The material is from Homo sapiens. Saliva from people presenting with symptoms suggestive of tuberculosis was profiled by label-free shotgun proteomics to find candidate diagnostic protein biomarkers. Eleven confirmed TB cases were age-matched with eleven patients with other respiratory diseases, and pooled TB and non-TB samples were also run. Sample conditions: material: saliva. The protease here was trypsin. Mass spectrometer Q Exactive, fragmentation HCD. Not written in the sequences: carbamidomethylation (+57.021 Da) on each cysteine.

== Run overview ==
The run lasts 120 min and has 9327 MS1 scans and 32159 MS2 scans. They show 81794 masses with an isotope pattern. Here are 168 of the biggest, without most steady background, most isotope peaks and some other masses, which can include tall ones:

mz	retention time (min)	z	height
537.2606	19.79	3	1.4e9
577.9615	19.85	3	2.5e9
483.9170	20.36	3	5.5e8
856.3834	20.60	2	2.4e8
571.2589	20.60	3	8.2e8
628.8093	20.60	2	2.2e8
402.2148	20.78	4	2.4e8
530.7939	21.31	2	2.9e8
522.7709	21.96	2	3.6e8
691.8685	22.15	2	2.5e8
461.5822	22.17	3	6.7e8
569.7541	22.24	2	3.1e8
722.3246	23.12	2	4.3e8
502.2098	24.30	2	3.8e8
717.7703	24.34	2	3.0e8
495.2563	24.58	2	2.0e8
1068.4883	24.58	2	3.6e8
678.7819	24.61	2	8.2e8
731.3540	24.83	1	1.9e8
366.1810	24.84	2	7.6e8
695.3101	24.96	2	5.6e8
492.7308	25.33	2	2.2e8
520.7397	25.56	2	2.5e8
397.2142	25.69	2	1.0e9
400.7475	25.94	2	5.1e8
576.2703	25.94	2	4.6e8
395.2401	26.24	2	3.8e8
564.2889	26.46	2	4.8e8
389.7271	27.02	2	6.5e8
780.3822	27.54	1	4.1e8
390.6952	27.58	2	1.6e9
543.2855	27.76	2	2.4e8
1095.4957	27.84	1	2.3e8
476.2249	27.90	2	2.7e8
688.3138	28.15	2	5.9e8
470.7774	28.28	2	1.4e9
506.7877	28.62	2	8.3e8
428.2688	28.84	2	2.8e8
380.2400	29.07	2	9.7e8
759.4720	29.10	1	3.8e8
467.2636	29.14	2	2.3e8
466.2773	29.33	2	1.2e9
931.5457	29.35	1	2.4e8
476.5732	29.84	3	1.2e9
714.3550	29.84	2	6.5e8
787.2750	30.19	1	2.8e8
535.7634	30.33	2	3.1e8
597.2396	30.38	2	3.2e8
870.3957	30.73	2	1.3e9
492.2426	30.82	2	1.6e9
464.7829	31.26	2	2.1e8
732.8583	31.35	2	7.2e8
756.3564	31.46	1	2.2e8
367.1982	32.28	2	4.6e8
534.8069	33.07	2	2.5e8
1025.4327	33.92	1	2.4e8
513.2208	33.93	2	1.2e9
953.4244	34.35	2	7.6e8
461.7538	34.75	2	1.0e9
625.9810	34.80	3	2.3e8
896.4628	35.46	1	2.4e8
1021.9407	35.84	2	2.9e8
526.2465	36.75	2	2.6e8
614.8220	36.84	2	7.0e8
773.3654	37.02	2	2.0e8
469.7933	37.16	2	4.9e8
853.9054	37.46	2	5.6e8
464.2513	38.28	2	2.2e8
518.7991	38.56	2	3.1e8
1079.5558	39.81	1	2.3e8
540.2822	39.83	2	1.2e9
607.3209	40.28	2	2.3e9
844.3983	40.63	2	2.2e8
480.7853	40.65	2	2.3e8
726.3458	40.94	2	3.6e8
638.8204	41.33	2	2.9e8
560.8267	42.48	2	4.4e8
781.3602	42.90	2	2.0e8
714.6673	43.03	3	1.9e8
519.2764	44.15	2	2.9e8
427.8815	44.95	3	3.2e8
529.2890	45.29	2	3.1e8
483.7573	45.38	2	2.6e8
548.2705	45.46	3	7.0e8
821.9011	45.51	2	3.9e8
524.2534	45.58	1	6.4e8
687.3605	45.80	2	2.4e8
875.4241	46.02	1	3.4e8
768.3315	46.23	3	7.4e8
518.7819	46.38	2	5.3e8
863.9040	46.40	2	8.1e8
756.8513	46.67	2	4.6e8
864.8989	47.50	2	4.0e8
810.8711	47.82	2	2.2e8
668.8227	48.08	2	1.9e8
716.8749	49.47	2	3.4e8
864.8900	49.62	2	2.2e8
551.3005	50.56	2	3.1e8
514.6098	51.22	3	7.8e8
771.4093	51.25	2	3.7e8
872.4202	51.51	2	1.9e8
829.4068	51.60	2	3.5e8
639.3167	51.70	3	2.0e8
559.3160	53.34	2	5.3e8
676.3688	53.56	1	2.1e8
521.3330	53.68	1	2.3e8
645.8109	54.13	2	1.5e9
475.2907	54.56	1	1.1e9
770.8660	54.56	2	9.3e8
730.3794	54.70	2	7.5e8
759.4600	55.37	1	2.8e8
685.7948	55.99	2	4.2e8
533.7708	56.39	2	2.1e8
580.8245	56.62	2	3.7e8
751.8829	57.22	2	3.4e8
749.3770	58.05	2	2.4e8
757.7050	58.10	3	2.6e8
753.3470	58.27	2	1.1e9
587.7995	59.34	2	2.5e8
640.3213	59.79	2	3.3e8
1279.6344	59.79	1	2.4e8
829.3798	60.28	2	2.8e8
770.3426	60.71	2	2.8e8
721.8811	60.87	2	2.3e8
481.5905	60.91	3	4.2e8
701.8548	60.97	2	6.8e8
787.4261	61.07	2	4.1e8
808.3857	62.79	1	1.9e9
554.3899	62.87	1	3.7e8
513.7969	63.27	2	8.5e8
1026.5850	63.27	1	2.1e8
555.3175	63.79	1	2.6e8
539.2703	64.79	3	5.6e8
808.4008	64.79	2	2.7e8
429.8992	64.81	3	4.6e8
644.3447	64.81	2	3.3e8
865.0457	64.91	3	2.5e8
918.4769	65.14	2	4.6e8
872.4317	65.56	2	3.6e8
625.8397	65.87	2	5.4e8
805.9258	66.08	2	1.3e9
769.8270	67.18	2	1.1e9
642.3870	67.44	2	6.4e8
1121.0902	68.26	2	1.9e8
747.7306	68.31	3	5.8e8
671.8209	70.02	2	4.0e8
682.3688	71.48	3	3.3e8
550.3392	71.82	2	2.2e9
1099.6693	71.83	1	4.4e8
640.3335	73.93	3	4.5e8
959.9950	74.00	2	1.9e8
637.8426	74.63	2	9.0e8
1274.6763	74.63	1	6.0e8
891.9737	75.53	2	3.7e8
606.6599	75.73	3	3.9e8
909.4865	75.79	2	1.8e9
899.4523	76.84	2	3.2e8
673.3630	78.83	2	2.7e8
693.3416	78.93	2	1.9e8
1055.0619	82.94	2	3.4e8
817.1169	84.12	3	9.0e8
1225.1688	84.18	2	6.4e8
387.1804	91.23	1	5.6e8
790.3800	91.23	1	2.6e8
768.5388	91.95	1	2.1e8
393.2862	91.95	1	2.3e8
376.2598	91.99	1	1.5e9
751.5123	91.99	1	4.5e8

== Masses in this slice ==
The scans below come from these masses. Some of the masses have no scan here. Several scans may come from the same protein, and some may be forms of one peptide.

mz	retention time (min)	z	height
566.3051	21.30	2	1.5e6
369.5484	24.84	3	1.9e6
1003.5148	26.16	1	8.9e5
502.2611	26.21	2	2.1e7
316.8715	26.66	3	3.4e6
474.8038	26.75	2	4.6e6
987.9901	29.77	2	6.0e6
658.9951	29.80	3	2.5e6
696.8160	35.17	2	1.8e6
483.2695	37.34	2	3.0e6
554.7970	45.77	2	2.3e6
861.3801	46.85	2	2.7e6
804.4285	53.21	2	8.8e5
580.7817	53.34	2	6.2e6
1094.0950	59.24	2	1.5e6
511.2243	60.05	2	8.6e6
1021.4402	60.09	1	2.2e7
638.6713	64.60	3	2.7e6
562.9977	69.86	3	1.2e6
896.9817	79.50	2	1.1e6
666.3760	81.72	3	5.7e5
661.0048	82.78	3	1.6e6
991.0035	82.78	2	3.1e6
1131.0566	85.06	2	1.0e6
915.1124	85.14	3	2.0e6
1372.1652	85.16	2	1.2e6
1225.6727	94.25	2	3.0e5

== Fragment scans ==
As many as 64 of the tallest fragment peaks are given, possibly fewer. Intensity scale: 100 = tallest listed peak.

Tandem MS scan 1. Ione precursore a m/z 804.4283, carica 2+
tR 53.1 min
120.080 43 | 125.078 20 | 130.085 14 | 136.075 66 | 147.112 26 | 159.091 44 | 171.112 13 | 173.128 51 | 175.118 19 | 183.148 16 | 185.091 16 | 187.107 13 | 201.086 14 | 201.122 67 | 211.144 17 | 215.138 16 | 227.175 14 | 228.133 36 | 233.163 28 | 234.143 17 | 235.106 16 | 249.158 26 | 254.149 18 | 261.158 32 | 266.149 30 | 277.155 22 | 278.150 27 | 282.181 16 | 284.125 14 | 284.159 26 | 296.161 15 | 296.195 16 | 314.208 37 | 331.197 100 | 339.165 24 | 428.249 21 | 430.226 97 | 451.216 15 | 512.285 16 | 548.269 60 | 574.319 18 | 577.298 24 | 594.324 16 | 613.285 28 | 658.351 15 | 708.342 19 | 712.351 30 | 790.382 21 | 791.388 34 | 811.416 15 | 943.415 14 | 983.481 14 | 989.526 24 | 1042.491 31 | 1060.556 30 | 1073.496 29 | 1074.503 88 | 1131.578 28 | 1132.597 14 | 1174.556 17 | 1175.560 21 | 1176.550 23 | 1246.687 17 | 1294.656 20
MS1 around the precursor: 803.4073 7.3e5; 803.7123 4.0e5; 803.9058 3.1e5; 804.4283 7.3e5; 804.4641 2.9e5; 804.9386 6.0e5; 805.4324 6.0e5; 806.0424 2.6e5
Hits:
- SLIYAASSLQSGVPSK (probable, 90%)
Protein: Immunoglobulin kappa variable 1-16 (IGKV1-16, P04430)
Annotation: 130.085 -> y1-17 | 136.075 -> imm. Y | 147.112 -> y1 | 173.128 -> a2 | 201.122 -> b2 | 234.143 -> y2 | 254.149 -> int GVP | 266.149 -> int VPS-18 | 284.159 -> int VPS | 296.195 -> b3-18 | 314.208 -> b3 | 331.197 -> y3 | 574.319 -> y6 | 989.526 -> y10 | 1060.556 -> y11 | 1294.656 -> y13

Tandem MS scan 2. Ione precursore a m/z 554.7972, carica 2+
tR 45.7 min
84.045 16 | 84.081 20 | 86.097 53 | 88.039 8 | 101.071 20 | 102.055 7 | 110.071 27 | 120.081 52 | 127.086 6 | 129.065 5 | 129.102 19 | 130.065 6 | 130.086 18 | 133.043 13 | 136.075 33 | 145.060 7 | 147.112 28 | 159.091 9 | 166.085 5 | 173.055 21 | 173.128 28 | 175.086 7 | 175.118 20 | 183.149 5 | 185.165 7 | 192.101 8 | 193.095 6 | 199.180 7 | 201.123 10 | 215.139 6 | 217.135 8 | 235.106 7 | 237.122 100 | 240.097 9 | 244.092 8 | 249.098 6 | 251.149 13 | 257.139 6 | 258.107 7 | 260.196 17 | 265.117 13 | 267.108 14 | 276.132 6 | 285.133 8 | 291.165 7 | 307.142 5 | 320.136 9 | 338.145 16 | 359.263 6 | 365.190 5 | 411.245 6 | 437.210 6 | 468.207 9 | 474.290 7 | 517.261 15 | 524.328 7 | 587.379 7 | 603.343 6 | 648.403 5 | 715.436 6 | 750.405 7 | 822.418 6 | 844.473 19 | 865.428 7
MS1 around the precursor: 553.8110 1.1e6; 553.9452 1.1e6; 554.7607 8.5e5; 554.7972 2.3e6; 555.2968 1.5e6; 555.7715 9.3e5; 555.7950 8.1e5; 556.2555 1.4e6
Hits:
- TYEQLDVLK (confident, 99%)
Protein: Mesothelin (MSLN, Q13421)
Annotation: 84.045 -> imm. E-18 | 84.081 -> imm. K-17 | 86.097 -> imm. L/I | 88.039 -> imm. D | 101.071 -> imm. Q | 102.055 -> imm. E | 129.102 -> y1-18 | 130.086 -> y1-17 | 136.075 -> imm. Y | 147.112 -> y1 | 237.122 -> a2 | 260.196 -> y2 | 265.117 -> b2 | 359.263 -> y3 | 474.290 -> y4 | 587.379 -> y5 | 715.436 -> y6 | 844.473 -> y7

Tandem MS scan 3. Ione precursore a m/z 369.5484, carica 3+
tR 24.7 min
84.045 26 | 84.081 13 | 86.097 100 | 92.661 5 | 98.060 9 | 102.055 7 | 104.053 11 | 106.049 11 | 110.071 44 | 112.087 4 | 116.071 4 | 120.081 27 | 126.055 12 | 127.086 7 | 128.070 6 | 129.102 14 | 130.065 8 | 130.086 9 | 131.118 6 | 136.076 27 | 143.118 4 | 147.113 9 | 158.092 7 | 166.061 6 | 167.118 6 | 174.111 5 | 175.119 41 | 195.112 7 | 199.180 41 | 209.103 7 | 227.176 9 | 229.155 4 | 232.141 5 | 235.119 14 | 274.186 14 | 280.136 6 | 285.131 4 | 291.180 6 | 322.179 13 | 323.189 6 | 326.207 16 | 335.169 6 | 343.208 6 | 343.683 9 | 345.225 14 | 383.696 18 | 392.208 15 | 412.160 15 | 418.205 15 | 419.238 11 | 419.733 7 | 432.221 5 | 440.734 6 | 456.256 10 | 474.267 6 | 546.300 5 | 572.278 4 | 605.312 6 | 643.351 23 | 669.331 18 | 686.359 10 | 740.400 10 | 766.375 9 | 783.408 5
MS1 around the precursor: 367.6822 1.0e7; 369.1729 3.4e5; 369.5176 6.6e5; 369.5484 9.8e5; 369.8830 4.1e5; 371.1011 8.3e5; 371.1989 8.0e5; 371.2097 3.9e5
Hits:
- LLPPPK[Carbamyl]NER (likely, 70%)
Protein: Protein LEG1 homolog (LEG1, Q6P5S2), if the peptide is right
Annotation: 84.045 -> imm. E-18 | 86.097 -> imm. L/I | 102.055 -> imm. E | 112.087 -> imm. R-17 | 158.092 -> y1-17 | 167.118 -> int PP-28 | 175.119 -> y1 | 195.112 -> int PP | 199.180 -> a2 | 227.176 -> b2 | 335.169 -> y5-17(2+) | 343.683 -> y5(2+) | 345.225 -> b6(2+) | 383.696 -> y6-17(2+) | 392.208 -> y6(2+) | 418.205 -> y3 | 432.221 -> y7-17(2+) | 440.734 -> y7(2+) | 572.278 -> y4-17 | 669.331 -> y5-17 | 686.359 -> y5 | 766.375 -> y6-17 | 783.408 -> y6

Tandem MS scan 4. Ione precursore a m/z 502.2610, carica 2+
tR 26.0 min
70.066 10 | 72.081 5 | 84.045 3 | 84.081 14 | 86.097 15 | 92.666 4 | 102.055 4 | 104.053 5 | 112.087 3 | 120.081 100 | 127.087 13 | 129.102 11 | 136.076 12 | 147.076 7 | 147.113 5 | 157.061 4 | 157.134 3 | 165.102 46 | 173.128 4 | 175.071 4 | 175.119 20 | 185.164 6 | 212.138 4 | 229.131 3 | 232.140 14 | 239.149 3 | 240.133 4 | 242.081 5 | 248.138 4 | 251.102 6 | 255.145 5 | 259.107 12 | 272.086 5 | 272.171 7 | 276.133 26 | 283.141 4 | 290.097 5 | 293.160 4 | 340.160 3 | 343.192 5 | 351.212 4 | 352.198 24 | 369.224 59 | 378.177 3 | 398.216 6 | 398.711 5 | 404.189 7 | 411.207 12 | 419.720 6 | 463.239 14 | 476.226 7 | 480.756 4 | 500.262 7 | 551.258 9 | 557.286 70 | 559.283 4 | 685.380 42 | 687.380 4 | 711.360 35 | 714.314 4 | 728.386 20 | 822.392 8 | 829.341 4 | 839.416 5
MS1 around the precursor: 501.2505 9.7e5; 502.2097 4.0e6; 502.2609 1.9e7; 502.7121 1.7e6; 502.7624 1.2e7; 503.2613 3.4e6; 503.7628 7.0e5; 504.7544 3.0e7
Hits:
- FQK[Carbamyl]GMPPR (probable, 90%)
Protein: Protein LEG1 homolog (LEG1, Q6P5S2)
Annotation: 70.066 -> imm. P | 84.045 -> imm. Q-17 | 104.053 -> imm. M | 112.087 -> imm. R-17 | 120.081 -> imm. F | 175.119 -> y1 | 229.131 -> int K[Carbamyl]G | 248.138 -> a2 | 255.145 -> y2-17 | 259.107 -> b2-17 | 272.171 -> y2 | 276.133 -> b2 | 351.212 -> y3-18 | 352.198 -> y3-17 | 369.224 -> y3 | 500.262 -> y4 | 557.286 -> y5 | 711.360 -> y6-17 | 728.386 -> y6 | 839.416 -> y7-17

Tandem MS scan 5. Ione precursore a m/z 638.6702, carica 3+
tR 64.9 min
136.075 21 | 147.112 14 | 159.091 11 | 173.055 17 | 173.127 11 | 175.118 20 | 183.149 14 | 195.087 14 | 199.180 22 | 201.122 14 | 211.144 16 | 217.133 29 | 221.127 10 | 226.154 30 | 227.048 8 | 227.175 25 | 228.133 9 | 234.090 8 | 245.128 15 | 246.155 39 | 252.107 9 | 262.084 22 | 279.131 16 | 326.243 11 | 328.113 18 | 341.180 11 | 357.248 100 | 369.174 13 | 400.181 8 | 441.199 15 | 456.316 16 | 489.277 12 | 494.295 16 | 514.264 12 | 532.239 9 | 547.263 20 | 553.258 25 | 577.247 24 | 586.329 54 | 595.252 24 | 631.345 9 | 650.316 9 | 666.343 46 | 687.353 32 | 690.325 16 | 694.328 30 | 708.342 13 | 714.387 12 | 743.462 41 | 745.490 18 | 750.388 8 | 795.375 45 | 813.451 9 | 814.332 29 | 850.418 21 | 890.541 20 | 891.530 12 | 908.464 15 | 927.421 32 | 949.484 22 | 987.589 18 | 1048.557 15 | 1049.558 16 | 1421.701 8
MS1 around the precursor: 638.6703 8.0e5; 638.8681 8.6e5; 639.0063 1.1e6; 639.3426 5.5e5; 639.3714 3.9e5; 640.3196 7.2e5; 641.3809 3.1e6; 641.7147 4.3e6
Hits:
- TCPKPDDLPFSTVVPLK (confident, 99%)
Protein: Beta-2-glycoprotein 1 (APOH, P02749)
Annotation: 147.112 -> y1 | 234.090 -> a2 | 262.084 -> b2 | 328.113 -> int PDD | 341.180 -> int KPD | 357.248 -> y3 | 441.199 -> int PDDL | 456.316 -> y4 | 494.295 -> y9(2+) | 553.258 -> int PKPDD | 631.345 -> int PFSTVV | 666.343 -> int PKPDDL | 714.387 -> y13(2+) | 743.462 -> y7 | 814.332 -> b7 | 927.421 -> b8 | 987.589 -> y9

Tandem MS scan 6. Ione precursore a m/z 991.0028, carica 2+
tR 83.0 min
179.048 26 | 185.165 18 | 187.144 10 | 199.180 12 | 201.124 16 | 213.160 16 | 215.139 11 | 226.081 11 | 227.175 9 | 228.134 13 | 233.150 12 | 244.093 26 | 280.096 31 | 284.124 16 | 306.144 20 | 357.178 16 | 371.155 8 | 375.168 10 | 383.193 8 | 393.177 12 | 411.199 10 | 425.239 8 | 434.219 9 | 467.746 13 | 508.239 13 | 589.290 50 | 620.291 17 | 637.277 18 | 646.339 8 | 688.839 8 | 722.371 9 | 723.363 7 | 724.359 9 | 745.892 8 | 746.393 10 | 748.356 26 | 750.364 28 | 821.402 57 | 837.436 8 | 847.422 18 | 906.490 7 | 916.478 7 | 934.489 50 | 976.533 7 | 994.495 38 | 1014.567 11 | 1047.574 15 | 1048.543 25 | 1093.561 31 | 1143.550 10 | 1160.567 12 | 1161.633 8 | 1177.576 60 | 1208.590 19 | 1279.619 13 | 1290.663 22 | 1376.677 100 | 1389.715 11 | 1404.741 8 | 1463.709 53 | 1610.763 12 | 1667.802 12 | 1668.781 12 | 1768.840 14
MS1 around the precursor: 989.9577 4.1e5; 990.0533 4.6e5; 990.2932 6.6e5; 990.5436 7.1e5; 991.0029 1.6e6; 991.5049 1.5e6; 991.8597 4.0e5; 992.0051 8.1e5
Hits:
- LVTGFSPADVFVQWMQR (confident, 99%)
Protein: Immunoglobulin heavy constant mu (IGHM, P01871) (or a close relative)
Annotation: 185.165 -> a2 | 213.160 -> b2 | 284.124 -> int PAD | 306.144 -> int TGF | 371.155 -> int SPAD | 383.193 -> int PADV | 393.177 -> int TGFS | 434.219 -> y3 | 620.291 -> y4 | 688.839 -> y11(2+) | 723.363 -> y12-18(2+) | 748.356 -> y5 | 847.422 -> y6 | 994.495 -> y7 | 1093.561 -> y8 | 1208.590 -> y9 | 1279.619 -> y10 | 1376.677 -> y11 | 1463.709 -> y12 | 1610.763 -> y13 | 1667.802 -> y14 | 1768.840 -> y15

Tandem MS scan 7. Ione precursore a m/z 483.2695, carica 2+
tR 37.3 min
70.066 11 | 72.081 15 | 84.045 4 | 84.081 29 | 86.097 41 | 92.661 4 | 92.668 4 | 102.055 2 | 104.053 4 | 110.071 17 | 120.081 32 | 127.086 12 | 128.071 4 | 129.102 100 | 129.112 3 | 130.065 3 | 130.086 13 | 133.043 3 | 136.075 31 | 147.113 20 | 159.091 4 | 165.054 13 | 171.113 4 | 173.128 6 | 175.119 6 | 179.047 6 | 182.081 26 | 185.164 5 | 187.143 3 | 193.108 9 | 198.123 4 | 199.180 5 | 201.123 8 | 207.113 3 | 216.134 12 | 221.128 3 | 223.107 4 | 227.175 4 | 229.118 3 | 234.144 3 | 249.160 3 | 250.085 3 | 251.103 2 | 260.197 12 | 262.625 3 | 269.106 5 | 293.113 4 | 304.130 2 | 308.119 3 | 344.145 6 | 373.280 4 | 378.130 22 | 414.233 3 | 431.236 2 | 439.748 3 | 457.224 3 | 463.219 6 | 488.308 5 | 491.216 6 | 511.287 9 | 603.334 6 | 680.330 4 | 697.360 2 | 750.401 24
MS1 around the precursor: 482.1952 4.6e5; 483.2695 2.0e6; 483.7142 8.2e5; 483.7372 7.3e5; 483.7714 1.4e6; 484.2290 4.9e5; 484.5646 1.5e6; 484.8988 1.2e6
Hits:
- SKFDDLLK (confident, 99%)
Protein: Protein LEG1 homolog (LEG1, Q6P5S2)
Annotation: 84.081 -> imm. K-17 | 86.097 -> imm. L/I | 120.081 -> imm. F | 129.102 -> y1-18 | 130.086 -> y1-17 | 147.113 -> y1 | 198.123 -> b2-18 | 216.134 -> b2 | 260.197 -> y2 | 344.145 -> int DDL | 373.280 -> y3 | 378.130 -> int FDD | 431.236 -> y7-17(2+) | 439.748 -> y7(2+) | 488.308 -> y4 | 491.216 -> int FDDL | 603.334 -> y5 | 750.401 -> y6

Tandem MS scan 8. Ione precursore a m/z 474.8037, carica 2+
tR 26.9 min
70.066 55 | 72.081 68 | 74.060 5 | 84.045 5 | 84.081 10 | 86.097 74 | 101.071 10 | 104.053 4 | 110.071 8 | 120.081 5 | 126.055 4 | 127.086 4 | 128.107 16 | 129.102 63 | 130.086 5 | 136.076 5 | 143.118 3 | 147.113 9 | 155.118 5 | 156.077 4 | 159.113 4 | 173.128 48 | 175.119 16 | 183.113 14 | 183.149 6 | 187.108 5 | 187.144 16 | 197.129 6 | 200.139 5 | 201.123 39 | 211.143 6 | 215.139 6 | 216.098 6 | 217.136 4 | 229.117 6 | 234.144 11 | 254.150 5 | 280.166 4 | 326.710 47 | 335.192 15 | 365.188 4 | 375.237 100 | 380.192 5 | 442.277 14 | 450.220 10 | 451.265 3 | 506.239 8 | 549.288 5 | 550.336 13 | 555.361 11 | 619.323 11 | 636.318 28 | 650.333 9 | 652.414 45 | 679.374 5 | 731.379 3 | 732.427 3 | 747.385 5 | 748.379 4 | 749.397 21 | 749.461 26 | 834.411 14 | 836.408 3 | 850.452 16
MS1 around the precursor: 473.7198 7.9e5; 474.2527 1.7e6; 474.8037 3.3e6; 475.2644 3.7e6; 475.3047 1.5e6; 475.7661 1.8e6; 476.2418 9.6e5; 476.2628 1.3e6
Hits:
- AKPPLGPLR (confident, 99%)
Protein: Liver carboxylesterase 1 (CES1, P23141) (or a close relative)
Annotation: 70.066 -> imm. P | 84.081 -> imm. K-17 | 86.097 -> imm. L/I | 175.119 -> y1 | 183.113 -> b2-17 | 183.149 -> int PL-28 | 200.139 -> b2 | 211.143 -> int PL | 280.166 -> b3-17 | 326.710 -> y6(2+) | 375.237 -> y7(2+) | 442.277 -> y4 | 555.361 -> y5 | 652.414 -> y6 | 749.461 -> y7

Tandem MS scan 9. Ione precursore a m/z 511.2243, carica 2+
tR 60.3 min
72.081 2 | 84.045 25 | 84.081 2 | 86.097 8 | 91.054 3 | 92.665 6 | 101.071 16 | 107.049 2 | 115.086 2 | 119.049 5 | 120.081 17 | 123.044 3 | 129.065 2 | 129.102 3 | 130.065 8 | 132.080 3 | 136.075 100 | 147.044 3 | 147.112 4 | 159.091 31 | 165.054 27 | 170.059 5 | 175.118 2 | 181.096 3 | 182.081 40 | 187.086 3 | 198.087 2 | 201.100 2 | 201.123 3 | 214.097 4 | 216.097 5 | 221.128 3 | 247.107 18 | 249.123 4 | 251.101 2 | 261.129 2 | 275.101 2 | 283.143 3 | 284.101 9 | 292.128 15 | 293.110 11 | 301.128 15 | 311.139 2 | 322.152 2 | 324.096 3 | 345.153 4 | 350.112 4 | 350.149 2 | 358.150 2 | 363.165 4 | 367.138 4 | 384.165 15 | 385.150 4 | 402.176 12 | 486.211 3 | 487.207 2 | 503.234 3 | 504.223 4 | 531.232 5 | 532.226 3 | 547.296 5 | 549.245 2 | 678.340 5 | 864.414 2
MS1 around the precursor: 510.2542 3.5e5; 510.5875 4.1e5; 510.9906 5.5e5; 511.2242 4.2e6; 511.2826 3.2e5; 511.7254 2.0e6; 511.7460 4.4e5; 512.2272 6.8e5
Hits:
- WNTFYQY (probable, 90%)
Protein: Protein LEG1 homolog (LEG1, Q6P5S2)
Annotation: 84.045 -> imm. Q-17 | 101.071 -> imm. Q | 120.081 -> imm. F | 136.075 -> imm. Y | 159.091 -> imm. W | 182.081 -> y1 | 198.087 -> int NT-18 | 216.097 -> int NT | 221.128 -> int TF-28 | 249.123 -> int TF | 283.143 -> int FY-28 | 284.101 -> b2-17 | 292.128 -> y2-18 | 293.110 -> y2-17 | 301.128 -> b2 | 311.139 -> int FY | 345.153 -> int NTF-18 | 363.165 -> int NTF | 384.165 -> b3-18 | 385.150 -> b3-17 | 402.176 -> b3 | 531.232 -> b4-18 | 532.226 -> b4-17 | 549.245 -> b4

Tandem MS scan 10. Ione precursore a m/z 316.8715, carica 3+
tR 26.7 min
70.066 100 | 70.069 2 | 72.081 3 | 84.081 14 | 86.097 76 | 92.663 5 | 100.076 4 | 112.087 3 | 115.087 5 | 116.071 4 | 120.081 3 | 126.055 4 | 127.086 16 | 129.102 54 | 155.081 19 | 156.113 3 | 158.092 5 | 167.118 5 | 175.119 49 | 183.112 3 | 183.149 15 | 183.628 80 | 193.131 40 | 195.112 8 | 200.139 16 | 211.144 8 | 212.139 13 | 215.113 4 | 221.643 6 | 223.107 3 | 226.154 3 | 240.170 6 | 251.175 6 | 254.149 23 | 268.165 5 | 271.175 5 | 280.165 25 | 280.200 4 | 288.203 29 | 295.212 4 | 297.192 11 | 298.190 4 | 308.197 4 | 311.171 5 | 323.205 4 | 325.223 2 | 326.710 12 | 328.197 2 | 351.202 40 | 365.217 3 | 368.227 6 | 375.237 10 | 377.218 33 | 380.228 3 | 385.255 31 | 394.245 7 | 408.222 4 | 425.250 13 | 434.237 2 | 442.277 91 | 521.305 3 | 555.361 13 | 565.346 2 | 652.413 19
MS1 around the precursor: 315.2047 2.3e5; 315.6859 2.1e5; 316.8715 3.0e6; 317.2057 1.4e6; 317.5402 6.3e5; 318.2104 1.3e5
The same neutral mass as scan 8, at another charge and at about the same time. Recurring here: that scan's b2, y1, y4, y5, y6, y6(2+) and y7(2+).
Hits:
- AKPPLGPLR (confident, 98%)
Protein: Liver carboxylesterase 1 (CES1, P23141) (or a close relative)
Annotation: 70.066 -> imm. P | 84.081 -> imm. K-17 | 86.097 -> imm. L/I | 112.087 -> imm. R-17 | 127.086 -> int GP-28 | 155.081 -> int GP | 158.092 -> y1-17 | 167.118 -> int PP-28 | 175.119 -> y1 | 183.112 -> b2-17 | 183.149 -> int PL-28 | 193.131 -> y3(2+) | 195.112 -> int PP | 200.139 -> b2 | 211.144 -> int PL | 221.643 -> y4(2+) | 226.154 -> int KP | 268.165 -> int PLG | 271.175 -> y2-17 | 280.165 -> b3-17 | 288.203 -> y2 | 297.192 -> b3 | 308.197 -> int PPL | 323.205 -> int KPP | 326.710 -> y6(2+) | 365.217 -> int PPLG | 368.227 -> y3-17 | 375.237 -> y7(2+) | 377.218 -> b4-17 | 385.255 -> y3 | 394.245 -> b4 | 425.250 -> y4-17 | 442.277 -> y4 | 555.361 -> y5 | 652.413 -> y6

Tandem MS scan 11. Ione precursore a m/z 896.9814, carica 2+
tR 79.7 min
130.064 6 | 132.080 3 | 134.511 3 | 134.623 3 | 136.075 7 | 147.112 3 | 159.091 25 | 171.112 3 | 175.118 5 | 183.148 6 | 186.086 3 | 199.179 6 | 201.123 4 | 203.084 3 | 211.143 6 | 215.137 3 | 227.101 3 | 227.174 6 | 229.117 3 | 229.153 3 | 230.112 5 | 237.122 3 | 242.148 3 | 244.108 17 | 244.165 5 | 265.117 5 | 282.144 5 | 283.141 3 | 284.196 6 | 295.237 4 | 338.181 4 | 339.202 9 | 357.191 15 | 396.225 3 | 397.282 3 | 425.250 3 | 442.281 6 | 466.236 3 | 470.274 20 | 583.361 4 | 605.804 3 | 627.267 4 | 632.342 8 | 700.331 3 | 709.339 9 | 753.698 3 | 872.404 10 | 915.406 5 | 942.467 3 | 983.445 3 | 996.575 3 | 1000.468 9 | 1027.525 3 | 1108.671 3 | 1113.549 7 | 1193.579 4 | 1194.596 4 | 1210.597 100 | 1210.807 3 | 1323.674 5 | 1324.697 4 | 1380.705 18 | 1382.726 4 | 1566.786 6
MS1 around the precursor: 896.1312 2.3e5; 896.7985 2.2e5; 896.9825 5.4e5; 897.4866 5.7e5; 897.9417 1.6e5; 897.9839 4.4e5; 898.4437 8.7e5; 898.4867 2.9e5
Hits:
- ILWGLPLQYGWQYR (confident, 99%)
Protein: Protein LEG1 homolog (LEG1, Q6P5S2)
Annotation: 136.075 -> imm. Y | 159.091 -> imm. W | 171.112 -> int GL | 175.118 -> y1 | 183.148 -> int LP-28 | 199.179 -> a2 | 211.143 -> int LP | 227.174 -> b2 | 242.148 -> int LQ | 244.108 -> int WG | 338.181 -> y2 | 339.202 -> int PLQ | 357.191 -> int LWG | 442.281 -> a4 | 466.236 -> y3 | 470.274 -> b4 | 583.361 -> b5 | 605.804 -> y9(2+) | 709.339 -> y5 | 872.404 -> y6 | 983.445 -> y7-17 | 1000.468 -> y7 | 1113.549 -> y8 | 1193.579 -> y9-17 | 1210.597 -> y9 | 1323.674 -> y10 | 1380.705 -> y11 | 1566.786 -> y12

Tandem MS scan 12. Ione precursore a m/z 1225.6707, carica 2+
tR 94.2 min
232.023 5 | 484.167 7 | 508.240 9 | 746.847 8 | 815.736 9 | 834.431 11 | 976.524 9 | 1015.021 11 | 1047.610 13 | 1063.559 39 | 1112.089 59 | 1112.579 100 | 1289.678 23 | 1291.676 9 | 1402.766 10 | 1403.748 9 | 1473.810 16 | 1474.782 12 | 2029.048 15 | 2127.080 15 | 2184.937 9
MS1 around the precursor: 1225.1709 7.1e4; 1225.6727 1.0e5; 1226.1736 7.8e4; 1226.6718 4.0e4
Hits: no peptide assigned

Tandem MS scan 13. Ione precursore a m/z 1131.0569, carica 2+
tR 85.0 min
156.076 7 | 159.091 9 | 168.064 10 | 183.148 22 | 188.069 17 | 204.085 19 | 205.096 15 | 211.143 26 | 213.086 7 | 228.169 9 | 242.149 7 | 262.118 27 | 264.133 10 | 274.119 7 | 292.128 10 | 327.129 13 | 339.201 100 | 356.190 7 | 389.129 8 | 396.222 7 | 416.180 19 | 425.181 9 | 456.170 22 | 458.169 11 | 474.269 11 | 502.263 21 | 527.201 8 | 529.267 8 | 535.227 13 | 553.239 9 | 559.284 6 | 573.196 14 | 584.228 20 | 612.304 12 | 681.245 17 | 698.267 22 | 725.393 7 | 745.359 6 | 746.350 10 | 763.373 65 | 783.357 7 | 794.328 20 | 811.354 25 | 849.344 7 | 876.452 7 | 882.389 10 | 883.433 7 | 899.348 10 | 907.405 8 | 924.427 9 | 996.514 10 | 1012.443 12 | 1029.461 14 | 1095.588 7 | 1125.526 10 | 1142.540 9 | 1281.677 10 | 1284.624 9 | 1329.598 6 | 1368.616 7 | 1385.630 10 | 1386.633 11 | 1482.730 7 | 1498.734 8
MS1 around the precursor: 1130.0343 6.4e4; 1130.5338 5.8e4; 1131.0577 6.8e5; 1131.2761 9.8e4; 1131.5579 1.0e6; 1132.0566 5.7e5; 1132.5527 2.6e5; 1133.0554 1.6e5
Hits:
- FAPDNEQNILWGLPLQYGW (probable, 90%)
Protein: Protein LEG1 homolog (LEG1, Q6P5S2)
Annotation: 159.091 -> imm. W | 205.096 -> y1 | 262.118 -> y2 | 327.129 -> int PDN | 339.201 -> int PLQ | 356.190 -> int QNI | 425.181 -> y3 | 456.170 -> int PDNE | 502.263 -> int PLQY | 535.227 -> y4-18 | 553.239 -> y4 | 559.284 -> int PLQYG | 584.228 -> int PDNEQ | 698.267 -> int PDNEQN | 746.350 -> y6-17 | 763.373 -> y6 | 876.452 -> y7 | 899.348 -> b8-17 | 1012.443 -> b9-17 | 1029.461 -> b9 | 1125.526 -> b10-17 | 1142.540 -> b10 | 1368.616 -> b12-17 | 1385.630 -> b12 | 1386.633 -> b12+i | 1498.734 -> b13

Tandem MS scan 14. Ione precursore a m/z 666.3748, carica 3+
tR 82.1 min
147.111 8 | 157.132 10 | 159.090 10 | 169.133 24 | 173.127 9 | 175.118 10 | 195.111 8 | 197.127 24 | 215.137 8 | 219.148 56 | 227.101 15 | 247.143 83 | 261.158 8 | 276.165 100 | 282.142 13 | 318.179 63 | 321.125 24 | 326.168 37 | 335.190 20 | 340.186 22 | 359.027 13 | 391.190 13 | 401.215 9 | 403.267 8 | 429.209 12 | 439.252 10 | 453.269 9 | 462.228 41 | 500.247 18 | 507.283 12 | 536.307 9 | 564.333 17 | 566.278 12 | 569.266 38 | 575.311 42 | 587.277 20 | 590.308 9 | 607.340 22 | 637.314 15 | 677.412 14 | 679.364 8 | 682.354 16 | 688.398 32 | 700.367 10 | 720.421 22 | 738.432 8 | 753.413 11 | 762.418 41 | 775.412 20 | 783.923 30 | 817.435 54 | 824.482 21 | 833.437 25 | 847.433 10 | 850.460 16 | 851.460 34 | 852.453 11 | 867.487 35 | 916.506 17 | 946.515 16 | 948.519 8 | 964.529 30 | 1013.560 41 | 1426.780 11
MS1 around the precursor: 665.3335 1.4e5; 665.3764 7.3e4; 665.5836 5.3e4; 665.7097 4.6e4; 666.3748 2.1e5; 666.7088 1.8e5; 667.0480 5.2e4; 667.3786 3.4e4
Hits: unassigned

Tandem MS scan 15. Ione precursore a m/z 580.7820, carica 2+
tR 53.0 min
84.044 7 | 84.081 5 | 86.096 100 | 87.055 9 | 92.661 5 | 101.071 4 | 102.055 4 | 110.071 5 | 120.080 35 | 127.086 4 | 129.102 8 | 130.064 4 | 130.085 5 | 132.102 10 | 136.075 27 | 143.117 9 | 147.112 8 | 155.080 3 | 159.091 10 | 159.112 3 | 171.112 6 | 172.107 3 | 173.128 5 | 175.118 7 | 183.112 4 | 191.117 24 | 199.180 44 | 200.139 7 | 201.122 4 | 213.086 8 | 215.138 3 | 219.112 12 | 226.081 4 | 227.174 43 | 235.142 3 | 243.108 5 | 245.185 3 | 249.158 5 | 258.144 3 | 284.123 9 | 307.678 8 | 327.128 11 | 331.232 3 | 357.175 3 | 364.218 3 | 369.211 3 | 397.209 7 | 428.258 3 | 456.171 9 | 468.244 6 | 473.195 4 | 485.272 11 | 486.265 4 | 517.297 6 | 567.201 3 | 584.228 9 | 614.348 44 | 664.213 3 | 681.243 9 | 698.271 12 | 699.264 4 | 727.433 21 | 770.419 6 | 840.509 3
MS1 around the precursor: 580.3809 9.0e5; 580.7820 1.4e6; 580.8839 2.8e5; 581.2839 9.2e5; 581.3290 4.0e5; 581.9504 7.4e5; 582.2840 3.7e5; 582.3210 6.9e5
Hits: unknown

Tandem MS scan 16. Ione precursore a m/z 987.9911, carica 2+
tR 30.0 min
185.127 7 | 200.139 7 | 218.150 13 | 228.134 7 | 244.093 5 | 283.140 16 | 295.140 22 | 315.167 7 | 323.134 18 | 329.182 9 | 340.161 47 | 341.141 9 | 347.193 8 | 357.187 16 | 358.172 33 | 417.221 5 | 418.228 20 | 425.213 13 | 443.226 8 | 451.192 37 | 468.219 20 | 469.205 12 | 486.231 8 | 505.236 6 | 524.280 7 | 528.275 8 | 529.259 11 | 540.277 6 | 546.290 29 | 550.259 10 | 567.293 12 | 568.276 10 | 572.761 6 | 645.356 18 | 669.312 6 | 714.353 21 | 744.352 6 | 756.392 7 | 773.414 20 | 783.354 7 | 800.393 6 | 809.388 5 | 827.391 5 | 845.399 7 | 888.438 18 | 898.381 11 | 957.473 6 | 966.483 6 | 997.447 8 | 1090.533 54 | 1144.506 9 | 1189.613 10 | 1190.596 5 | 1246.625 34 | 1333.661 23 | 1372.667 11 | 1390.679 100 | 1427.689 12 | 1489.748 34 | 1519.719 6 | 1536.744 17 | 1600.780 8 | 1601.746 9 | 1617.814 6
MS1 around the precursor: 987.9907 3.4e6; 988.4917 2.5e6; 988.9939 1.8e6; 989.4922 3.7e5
Hits:
- EGK[Carbamyl]QVGSGVTTDQVQAEAK (probable, 90%)
Protein: Immunoglobulin heavy constant mu (IGHM, P01871) (or a close relative)
Annotation: 200.139 -> y2-18 | 218.150 -> y2 | 228.134 -> int QV | 244.093 -> int DQ | 329.182 -> y3-18 | 340.161 -> b3-18 | 341.141 -> b3-17 | 347.193 -> y3 | 357.187 -> int GK[Carbamyl]Q | 358.172 -> b3 | 418.228 -> y4 | 443.226 -> b9(2+) | 468.219 -> b4-18 | 469.205 -> b4-17 | 486.231 -> b4 | 528.275 -> y5-18 | 529.259 -> y5-17 | 546.290 -> y5 | 567.293 -> b5-18 | 568.276 -> b5-17 | 645.356 -> y6 | 756.392 -> y7-17 | 773.414 -> y7 | 800.393 -> y16-18(2+) | 888.438 -> y8 | 1090.533 -> y10 | 1189.613 -> y11 | 1246.625 -> y12 | 1333.661 -> y13 | 1372.667 -> y14-18 | 1390.679 -> y14 | 1489.748 -> y15 | 1600.780 -> y16-17 | 1617.814 -> y16

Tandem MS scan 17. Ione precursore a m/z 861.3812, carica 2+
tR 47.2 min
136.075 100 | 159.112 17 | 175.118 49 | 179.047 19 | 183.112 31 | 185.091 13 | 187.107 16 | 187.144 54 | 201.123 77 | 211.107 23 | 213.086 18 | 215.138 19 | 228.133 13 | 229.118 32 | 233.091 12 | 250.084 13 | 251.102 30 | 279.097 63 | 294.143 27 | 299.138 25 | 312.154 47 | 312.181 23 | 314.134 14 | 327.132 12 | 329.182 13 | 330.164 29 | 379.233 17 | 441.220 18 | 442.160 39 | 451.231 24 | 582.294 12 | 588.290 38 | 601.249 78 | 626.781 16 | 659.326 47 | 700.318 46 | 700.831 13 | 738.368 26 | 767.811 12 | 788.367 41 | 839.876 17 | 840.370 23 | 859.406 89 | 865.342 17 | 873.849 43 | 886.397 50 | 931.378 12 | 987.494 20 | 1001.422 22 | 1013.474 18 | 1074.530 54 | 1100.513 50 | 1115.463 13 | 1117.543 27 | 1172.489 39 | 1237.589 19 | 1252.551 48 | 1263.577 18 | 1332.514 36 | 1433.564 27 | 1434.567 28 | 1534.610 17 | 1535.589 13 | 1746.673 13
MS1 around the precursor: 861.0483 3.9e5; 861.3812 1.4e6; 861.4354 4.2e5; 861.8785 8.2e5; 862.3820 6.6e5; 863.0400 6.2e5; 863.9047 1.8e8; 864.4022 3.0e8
Hits:
- YDYYSK[Carbamyl]AEAHFER (likely, 65%)
- [Carbamyl]-YDYYSKAEAHFER (unlikely, 10%)
Positional isomers that this scan does not fully resolve.
Protein: Protein LEG1 homolog (LEG1, Q6P5S2), if the peptide is right
Annotation (first sequence): 136.075 -> imm. Y | 175.118 -> y1 | 251.102 -> a2 | 279.097 -> b2 | 442.160 -> b3 | 451.231 -> y3 | 588.290 -> y4 | 659.326 -> y5 | 788.367 -> y6 | 859.406 -> y7 | 1013.474 -> y8-17 | 1100.513 -> y9-17 | 1117.543 -> y9 | 1263.577 -> y10-17

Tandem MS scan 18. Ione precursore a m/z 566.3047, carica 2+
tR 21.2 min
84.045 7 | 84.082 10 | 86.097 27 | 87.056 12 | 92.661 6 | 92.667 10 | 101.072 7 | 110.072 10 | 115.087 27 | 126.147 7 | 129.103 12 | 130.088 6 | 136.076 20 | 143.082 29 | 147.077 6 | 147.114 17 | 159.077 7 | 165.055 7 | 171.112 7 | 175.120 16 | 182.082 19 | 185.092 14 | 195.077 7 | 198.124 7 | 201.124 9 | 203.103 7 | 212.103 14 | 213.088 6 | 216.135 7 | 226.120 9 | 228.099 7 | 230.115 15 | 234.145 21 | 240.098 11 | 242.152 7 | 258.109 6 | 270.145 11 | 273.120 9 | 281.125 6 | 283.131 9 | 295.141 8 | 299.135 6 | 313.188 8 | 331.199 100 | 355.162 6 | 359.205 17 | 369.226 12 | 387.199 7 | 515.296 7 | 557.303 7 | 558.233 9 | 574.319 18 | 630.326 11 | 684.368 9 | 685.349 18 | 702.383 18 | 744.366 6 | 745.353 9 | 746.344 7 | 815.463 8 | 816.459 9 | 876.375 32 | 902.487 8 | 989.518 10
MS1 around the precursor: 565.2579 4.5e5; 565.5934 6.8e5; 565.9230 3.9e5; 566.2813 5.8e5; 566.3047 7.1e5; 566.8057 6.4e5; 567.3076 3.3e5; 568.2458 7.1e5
Against scan 1, this peptide measures about 476.25 Da lighter. The peaks in common include that scan's y1, y2, y3, y6 and y10.
Hits:
- AASSLQSGVPSK (confident, 99%)
Protein: Immunoglobulin kappa variable 1-16 (IGKV1-16, P04430)
Annotation: 84.045 -> imm. Q-17 | 84.082 -> imm. K-17 | 86.097 -> imm. L/I | 101.072 -> imm. Q | 115.087 -> a2 | 129.103 -> y1-18 | 130.088 -> y1-17 | 143.082 -> b2 | 147.114 -> y1 | 159.077 -> int AS | 185.092 -> int PS | 201.124 -> int SL | 212.103 -> b3-18 | 216.135 -> y2-18 | 230.115 -> b3 | 234.145 -> y2 | 242.152 -> int LQ | 273.120 -> int QSG | 299.135 -> b4-18 | 313.188 -> y3-18 | 331.199 -> y3 | 557.303 -> parent-18(2+) | 574.319 -> y6 | 684.368 -> y7-18 | 685.349 -> y7-17 | 702.383 -> y7 | 815.463 -> y8 | 902.487 -> y9 | 989.518 -> y10

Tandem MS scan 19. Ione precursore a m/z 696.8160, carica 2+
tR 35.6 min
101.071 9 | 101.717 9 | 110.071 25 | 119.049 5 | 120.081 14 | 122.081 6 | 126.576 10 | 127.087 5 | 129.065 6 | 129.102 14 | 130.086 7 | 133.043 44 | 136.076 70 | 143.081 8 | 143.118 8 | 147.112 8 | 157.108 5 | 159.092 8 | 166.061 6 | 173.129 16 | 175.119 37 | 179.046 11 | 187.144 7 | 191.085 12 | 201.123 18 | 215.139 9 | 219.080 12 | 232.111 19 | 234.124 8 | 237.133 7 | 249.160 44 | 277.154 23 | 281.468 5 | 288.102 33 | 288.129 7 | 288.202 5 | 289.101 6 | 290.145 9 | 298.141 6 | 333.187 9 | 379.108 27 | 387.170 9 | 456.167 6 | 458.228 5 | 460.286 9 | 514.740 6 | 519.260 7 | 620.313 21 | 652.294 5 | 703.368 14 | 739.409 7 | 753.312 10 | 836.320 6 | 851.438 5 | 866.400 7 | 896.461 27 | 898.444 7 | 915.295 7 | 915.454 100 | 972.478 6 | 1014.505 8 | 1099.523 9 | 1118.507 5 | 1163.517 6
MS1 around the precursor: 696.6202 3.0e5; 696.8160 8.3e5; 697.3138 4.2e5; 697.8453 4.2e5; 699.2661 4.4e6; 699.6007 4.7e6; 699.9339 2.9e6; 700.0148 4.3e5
Hits:
- SMCVPDQDTAIR (confident, 99%)
Protein: Immunoglobulin heavy constant mu (IGHM, P01871) (or a close relative)
Annotation: 101.071 -> imm. Q | 133.043 -> imm. C(cam) | 157.108 -> y1-18 | 175.119 -> y1 | 191.085 -> a2 | 219.080 -> b2 | 288.202 -> y2 | 379.108 -> b3 | 458.228 -> y8(2+) | 460.286 -> y4 | 703.368 -> y6 | 915.454 -> y8 | 1014.505 -> y9

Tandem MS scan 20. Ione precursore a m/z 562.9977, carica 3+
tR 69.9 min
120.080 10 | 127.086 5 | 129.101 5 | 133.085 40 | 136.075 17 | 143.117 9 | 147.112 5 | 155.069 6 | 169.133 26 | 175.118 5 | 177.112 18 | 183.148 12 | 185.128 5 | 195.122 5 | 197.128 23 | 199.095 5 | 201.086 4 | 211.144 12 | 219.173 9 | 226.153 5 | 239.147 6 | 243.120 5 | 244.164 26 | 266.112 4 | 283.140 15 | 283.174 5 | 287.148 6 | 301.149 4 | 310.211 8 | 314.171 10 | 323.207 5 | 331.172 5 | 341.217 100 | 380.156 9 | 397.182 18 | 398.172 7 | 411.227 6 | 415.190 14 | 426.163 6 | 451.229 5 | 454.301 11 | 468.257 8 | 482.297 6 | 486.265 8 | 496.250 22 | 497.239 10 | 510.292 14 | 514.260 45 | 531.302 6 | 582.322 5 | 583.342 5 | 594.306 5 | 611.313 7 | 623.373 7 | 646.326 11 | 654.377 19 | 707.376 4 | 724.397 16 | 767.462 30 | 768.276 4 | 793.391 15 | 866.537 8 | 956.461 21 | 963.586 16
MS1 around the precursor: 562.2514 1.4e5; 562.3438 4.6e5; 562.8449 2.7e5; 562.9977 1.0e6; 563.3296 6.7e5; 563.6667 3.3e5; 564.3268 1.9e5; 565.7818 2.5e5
Hits:
- [Carbamyl]-EKNVPLPVIAELPPK (likely, 70%)
- EK[Carbamyl]NVPLPVIAELPPK (unlikely, 15%)
Positional isomers that this scan does not fully resolve.
Protein: Immunoglobulin heavy constant mu (IGHM, P01871)
Annotation (first sequence): 129.101 -> y1-18 | 147.112 -> y1 | 169.133 -> int VP-28 | 183.148 -> int PL-28 | 185.128 -> int IA | 197.128 -> int VP | 199.095 -> b3-18(2+) | 201.086 -> int AE | 211.144 -> int PL | 226.153 -> y2-18 | 244.164 -> y2 | 283.140 -> b2-18 | 301.149 -> b2 | 310.211 -> int VPL | 314.171 -> int IAE | 323.207 -> y3-18 | 341.217 -> y3 | 397.182 -> b3-18 | 411.227 -> b7(2+) | 415.190 -> b3 | 454.301 -> y4 | 482.297 -> y9(2+) | 486.265 -> a4 | 496.250 -> b4-18 | 510.292 -> int PVIAE | 514.260 -> b4 | 583.342 -> y5 | 611.313 -> b5 | 623.373 -> int PVIAEL | 654.377 -> y6 | 707.376 -> b6-17 | 724.397 -> b6 | 767.462 -> y7 | 866.537 -> y8 | 963.586 -> y9

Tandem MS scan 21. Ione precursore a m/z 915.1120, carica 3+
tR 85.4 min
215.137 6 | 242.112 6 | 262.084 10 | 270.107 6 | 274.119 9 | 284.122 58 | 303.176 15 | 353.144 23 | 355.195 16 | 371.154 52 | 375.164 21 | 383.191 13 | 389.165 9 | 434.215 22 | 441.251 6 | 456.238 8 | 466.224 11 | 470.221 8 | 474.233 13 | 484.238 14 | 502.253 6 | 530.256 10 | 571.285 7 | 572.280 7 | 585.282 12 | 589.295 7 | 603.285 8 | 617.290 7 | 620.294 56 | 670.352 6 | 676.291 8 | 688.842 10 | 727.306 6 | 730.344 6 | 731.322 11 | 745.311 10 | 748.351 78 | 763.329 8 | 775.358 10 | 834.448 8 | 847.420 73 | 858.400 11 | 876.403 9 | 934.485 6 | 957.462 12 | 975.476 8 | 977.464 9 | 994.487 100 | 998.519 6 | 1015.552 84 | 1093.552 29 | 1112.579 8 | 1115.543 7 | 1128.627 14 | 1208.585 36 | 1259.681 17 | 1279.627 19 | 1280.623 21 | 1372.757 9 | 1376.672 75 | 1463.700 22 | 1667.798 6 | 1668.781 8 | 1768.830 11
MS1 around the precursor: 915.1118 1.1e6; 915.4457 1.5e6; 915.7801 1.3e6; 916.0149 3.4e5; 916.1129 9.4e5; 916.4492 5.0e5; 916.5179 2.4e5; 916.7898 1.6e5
Relative to scan 6, this peptide measures about 762.32 Da heavier. The peaks in common include that scan's y8, y9, y10, y11, y11(2+), y12, y14 and y15. Shifted by that mass: scan 6's b2 to 975.476 (b9 here).
Hits:
- ESATITCLVTGFSPADVFVQWMQR (confident, 99%)
Protein: Immunoglobulin heavy constant mu (IGHM, P01871) (or a close relative)
Annotation: 215.137 -> int TI | 262.084 -> int TC | 270.107 -> b3-18 | 274.119 -> int CL | 284.122 -> int PAD | 303.176 -> y2 | 371.154 -> b4-18 | 383.191 -> int PADV | 389.165 -> b4 | 434.215 -> y3 | 474.233 -> int TCLV | 484.238 -> b5-18 | 502.253 -> b5 | 530.256 -> int PADVF | 585.282 -> b6-18 | 620.294 -> y4 | 688.842 -> y11(2+) | 731.322 -> y5-17 | 745.311 -> b7-18 | 748.351 -> y5 | 763.329 -> b7 | 847.420 -> y6 | 858.400 -> b8-18 | 876.403 -> b8 | 957.462 -> b9-18 | 975.476 -> b9 | 977.464 -> y7-17 | 994.487 -> y7 | 1093.552 -> y8 | 1115.543 -> b11-18 | 1208.585 -> y9 | 1279.627 -> y10 | 1280.623 -> b12 | 1376.672 -> y11 | 1463.700 -> y12 | 1667.798 -> y14 | 1768.830 -> y15

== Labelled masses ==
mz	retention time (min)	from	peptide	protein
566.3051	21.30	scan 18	AASSLQSGVPSK	IGKV1-16
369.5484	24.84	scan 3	LLPPPK[Carbamyl]NER (uncertain)	LEG1, if the peptide is right
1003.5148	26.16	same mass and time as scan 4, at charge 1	FQK[Carbamyl]GMPPR	LEG1
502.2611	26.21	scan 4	FQK[Carbamyl]GMPPR	LEG1
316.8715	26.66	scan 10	AKPPLGPLR	CES1 (or a close relative)
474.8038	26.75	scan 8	AKPPLGPLR	CES1 (or a close relative)
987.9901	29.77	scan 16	EGK[Carbamyl]QVGSGVTTDQVQAEAK	IGHM (or a close relative)
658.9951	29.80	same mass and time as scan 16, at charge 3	EGK[Carbamyl]QVGSGVTTDQVQAEAK	IGHM (or a close relative)
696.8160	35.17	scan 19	SMCVPDQDTAIR	IGHM (or a close relative)
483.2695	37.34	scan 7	SKFDDLLK	LEG1
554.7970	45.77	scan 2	TYEQLDVLK	MSLN
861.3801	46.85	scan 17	YDYYSK[Carbamyl]AEAHFER (uncertain)	LEG1, if the peptide is right
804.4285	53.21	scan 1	SLIYAASSLQSGVPSK	IGKV1-16
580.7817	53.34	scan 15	unknown	-
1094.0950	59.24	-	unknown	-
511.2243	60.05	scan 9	WNTFYQY	LEG1
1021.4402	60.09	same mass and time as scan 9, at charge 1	WNTFYQY	LEG1
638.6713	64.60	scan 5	TCPKPDDLPFSTVVPLK	APOH
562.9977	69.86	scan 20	[Carbamyl]-EKNVPLPVIAELPPK (site uncertain)	IGHM
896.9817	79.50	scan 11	ILWGLPLQYGWQYR	LEG1
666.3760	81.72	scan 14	unknown	-
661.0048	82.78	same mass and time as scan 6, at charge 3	LVTGFSPADVFVQWMQR	IGHM (or a close relative)
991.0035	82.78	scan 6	LVTGFSPADVFVQWMQR	IGHM (or a close relative)
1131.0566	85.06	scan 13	FAPDNEQNILWGLPLQYGW	LEG1
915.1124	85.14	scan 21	ESATITCLVTGFSPADVFVQWMQR	IGHM (or a close relative)
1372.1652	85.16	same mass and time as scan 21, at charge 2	ESATITCLVTGFSPADVFVQWMQR	IGHM (or a close relative)
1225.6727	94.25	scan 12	unknown	-

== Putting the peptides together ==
- Scans 1 and 18: 2 peptides of Immunoglobulin kappa variable 1-16 (IGKV1-16, P04430). These scans cover residues 68-83 of its 117 residues.
- Scans 4, 7, 9, 11 and 13: 5 peptides of Protein LEG1 homolog (LEG1, Q6P5S2). These scans cover residues 78-99, 186-192, 198-205 and 262-269 of its 330 residues. Scans 3 and 17 may belong here too.
- Scans 6, 16, 19, 20 and 21: 5 peptides of Immunoglobulin heavy constant mu (IGHM, P01871). These scans cover residues 98-112, 151-169, 212-223 and 345-368 of its 474 residues. 4 of the peptides could also come from a close relative.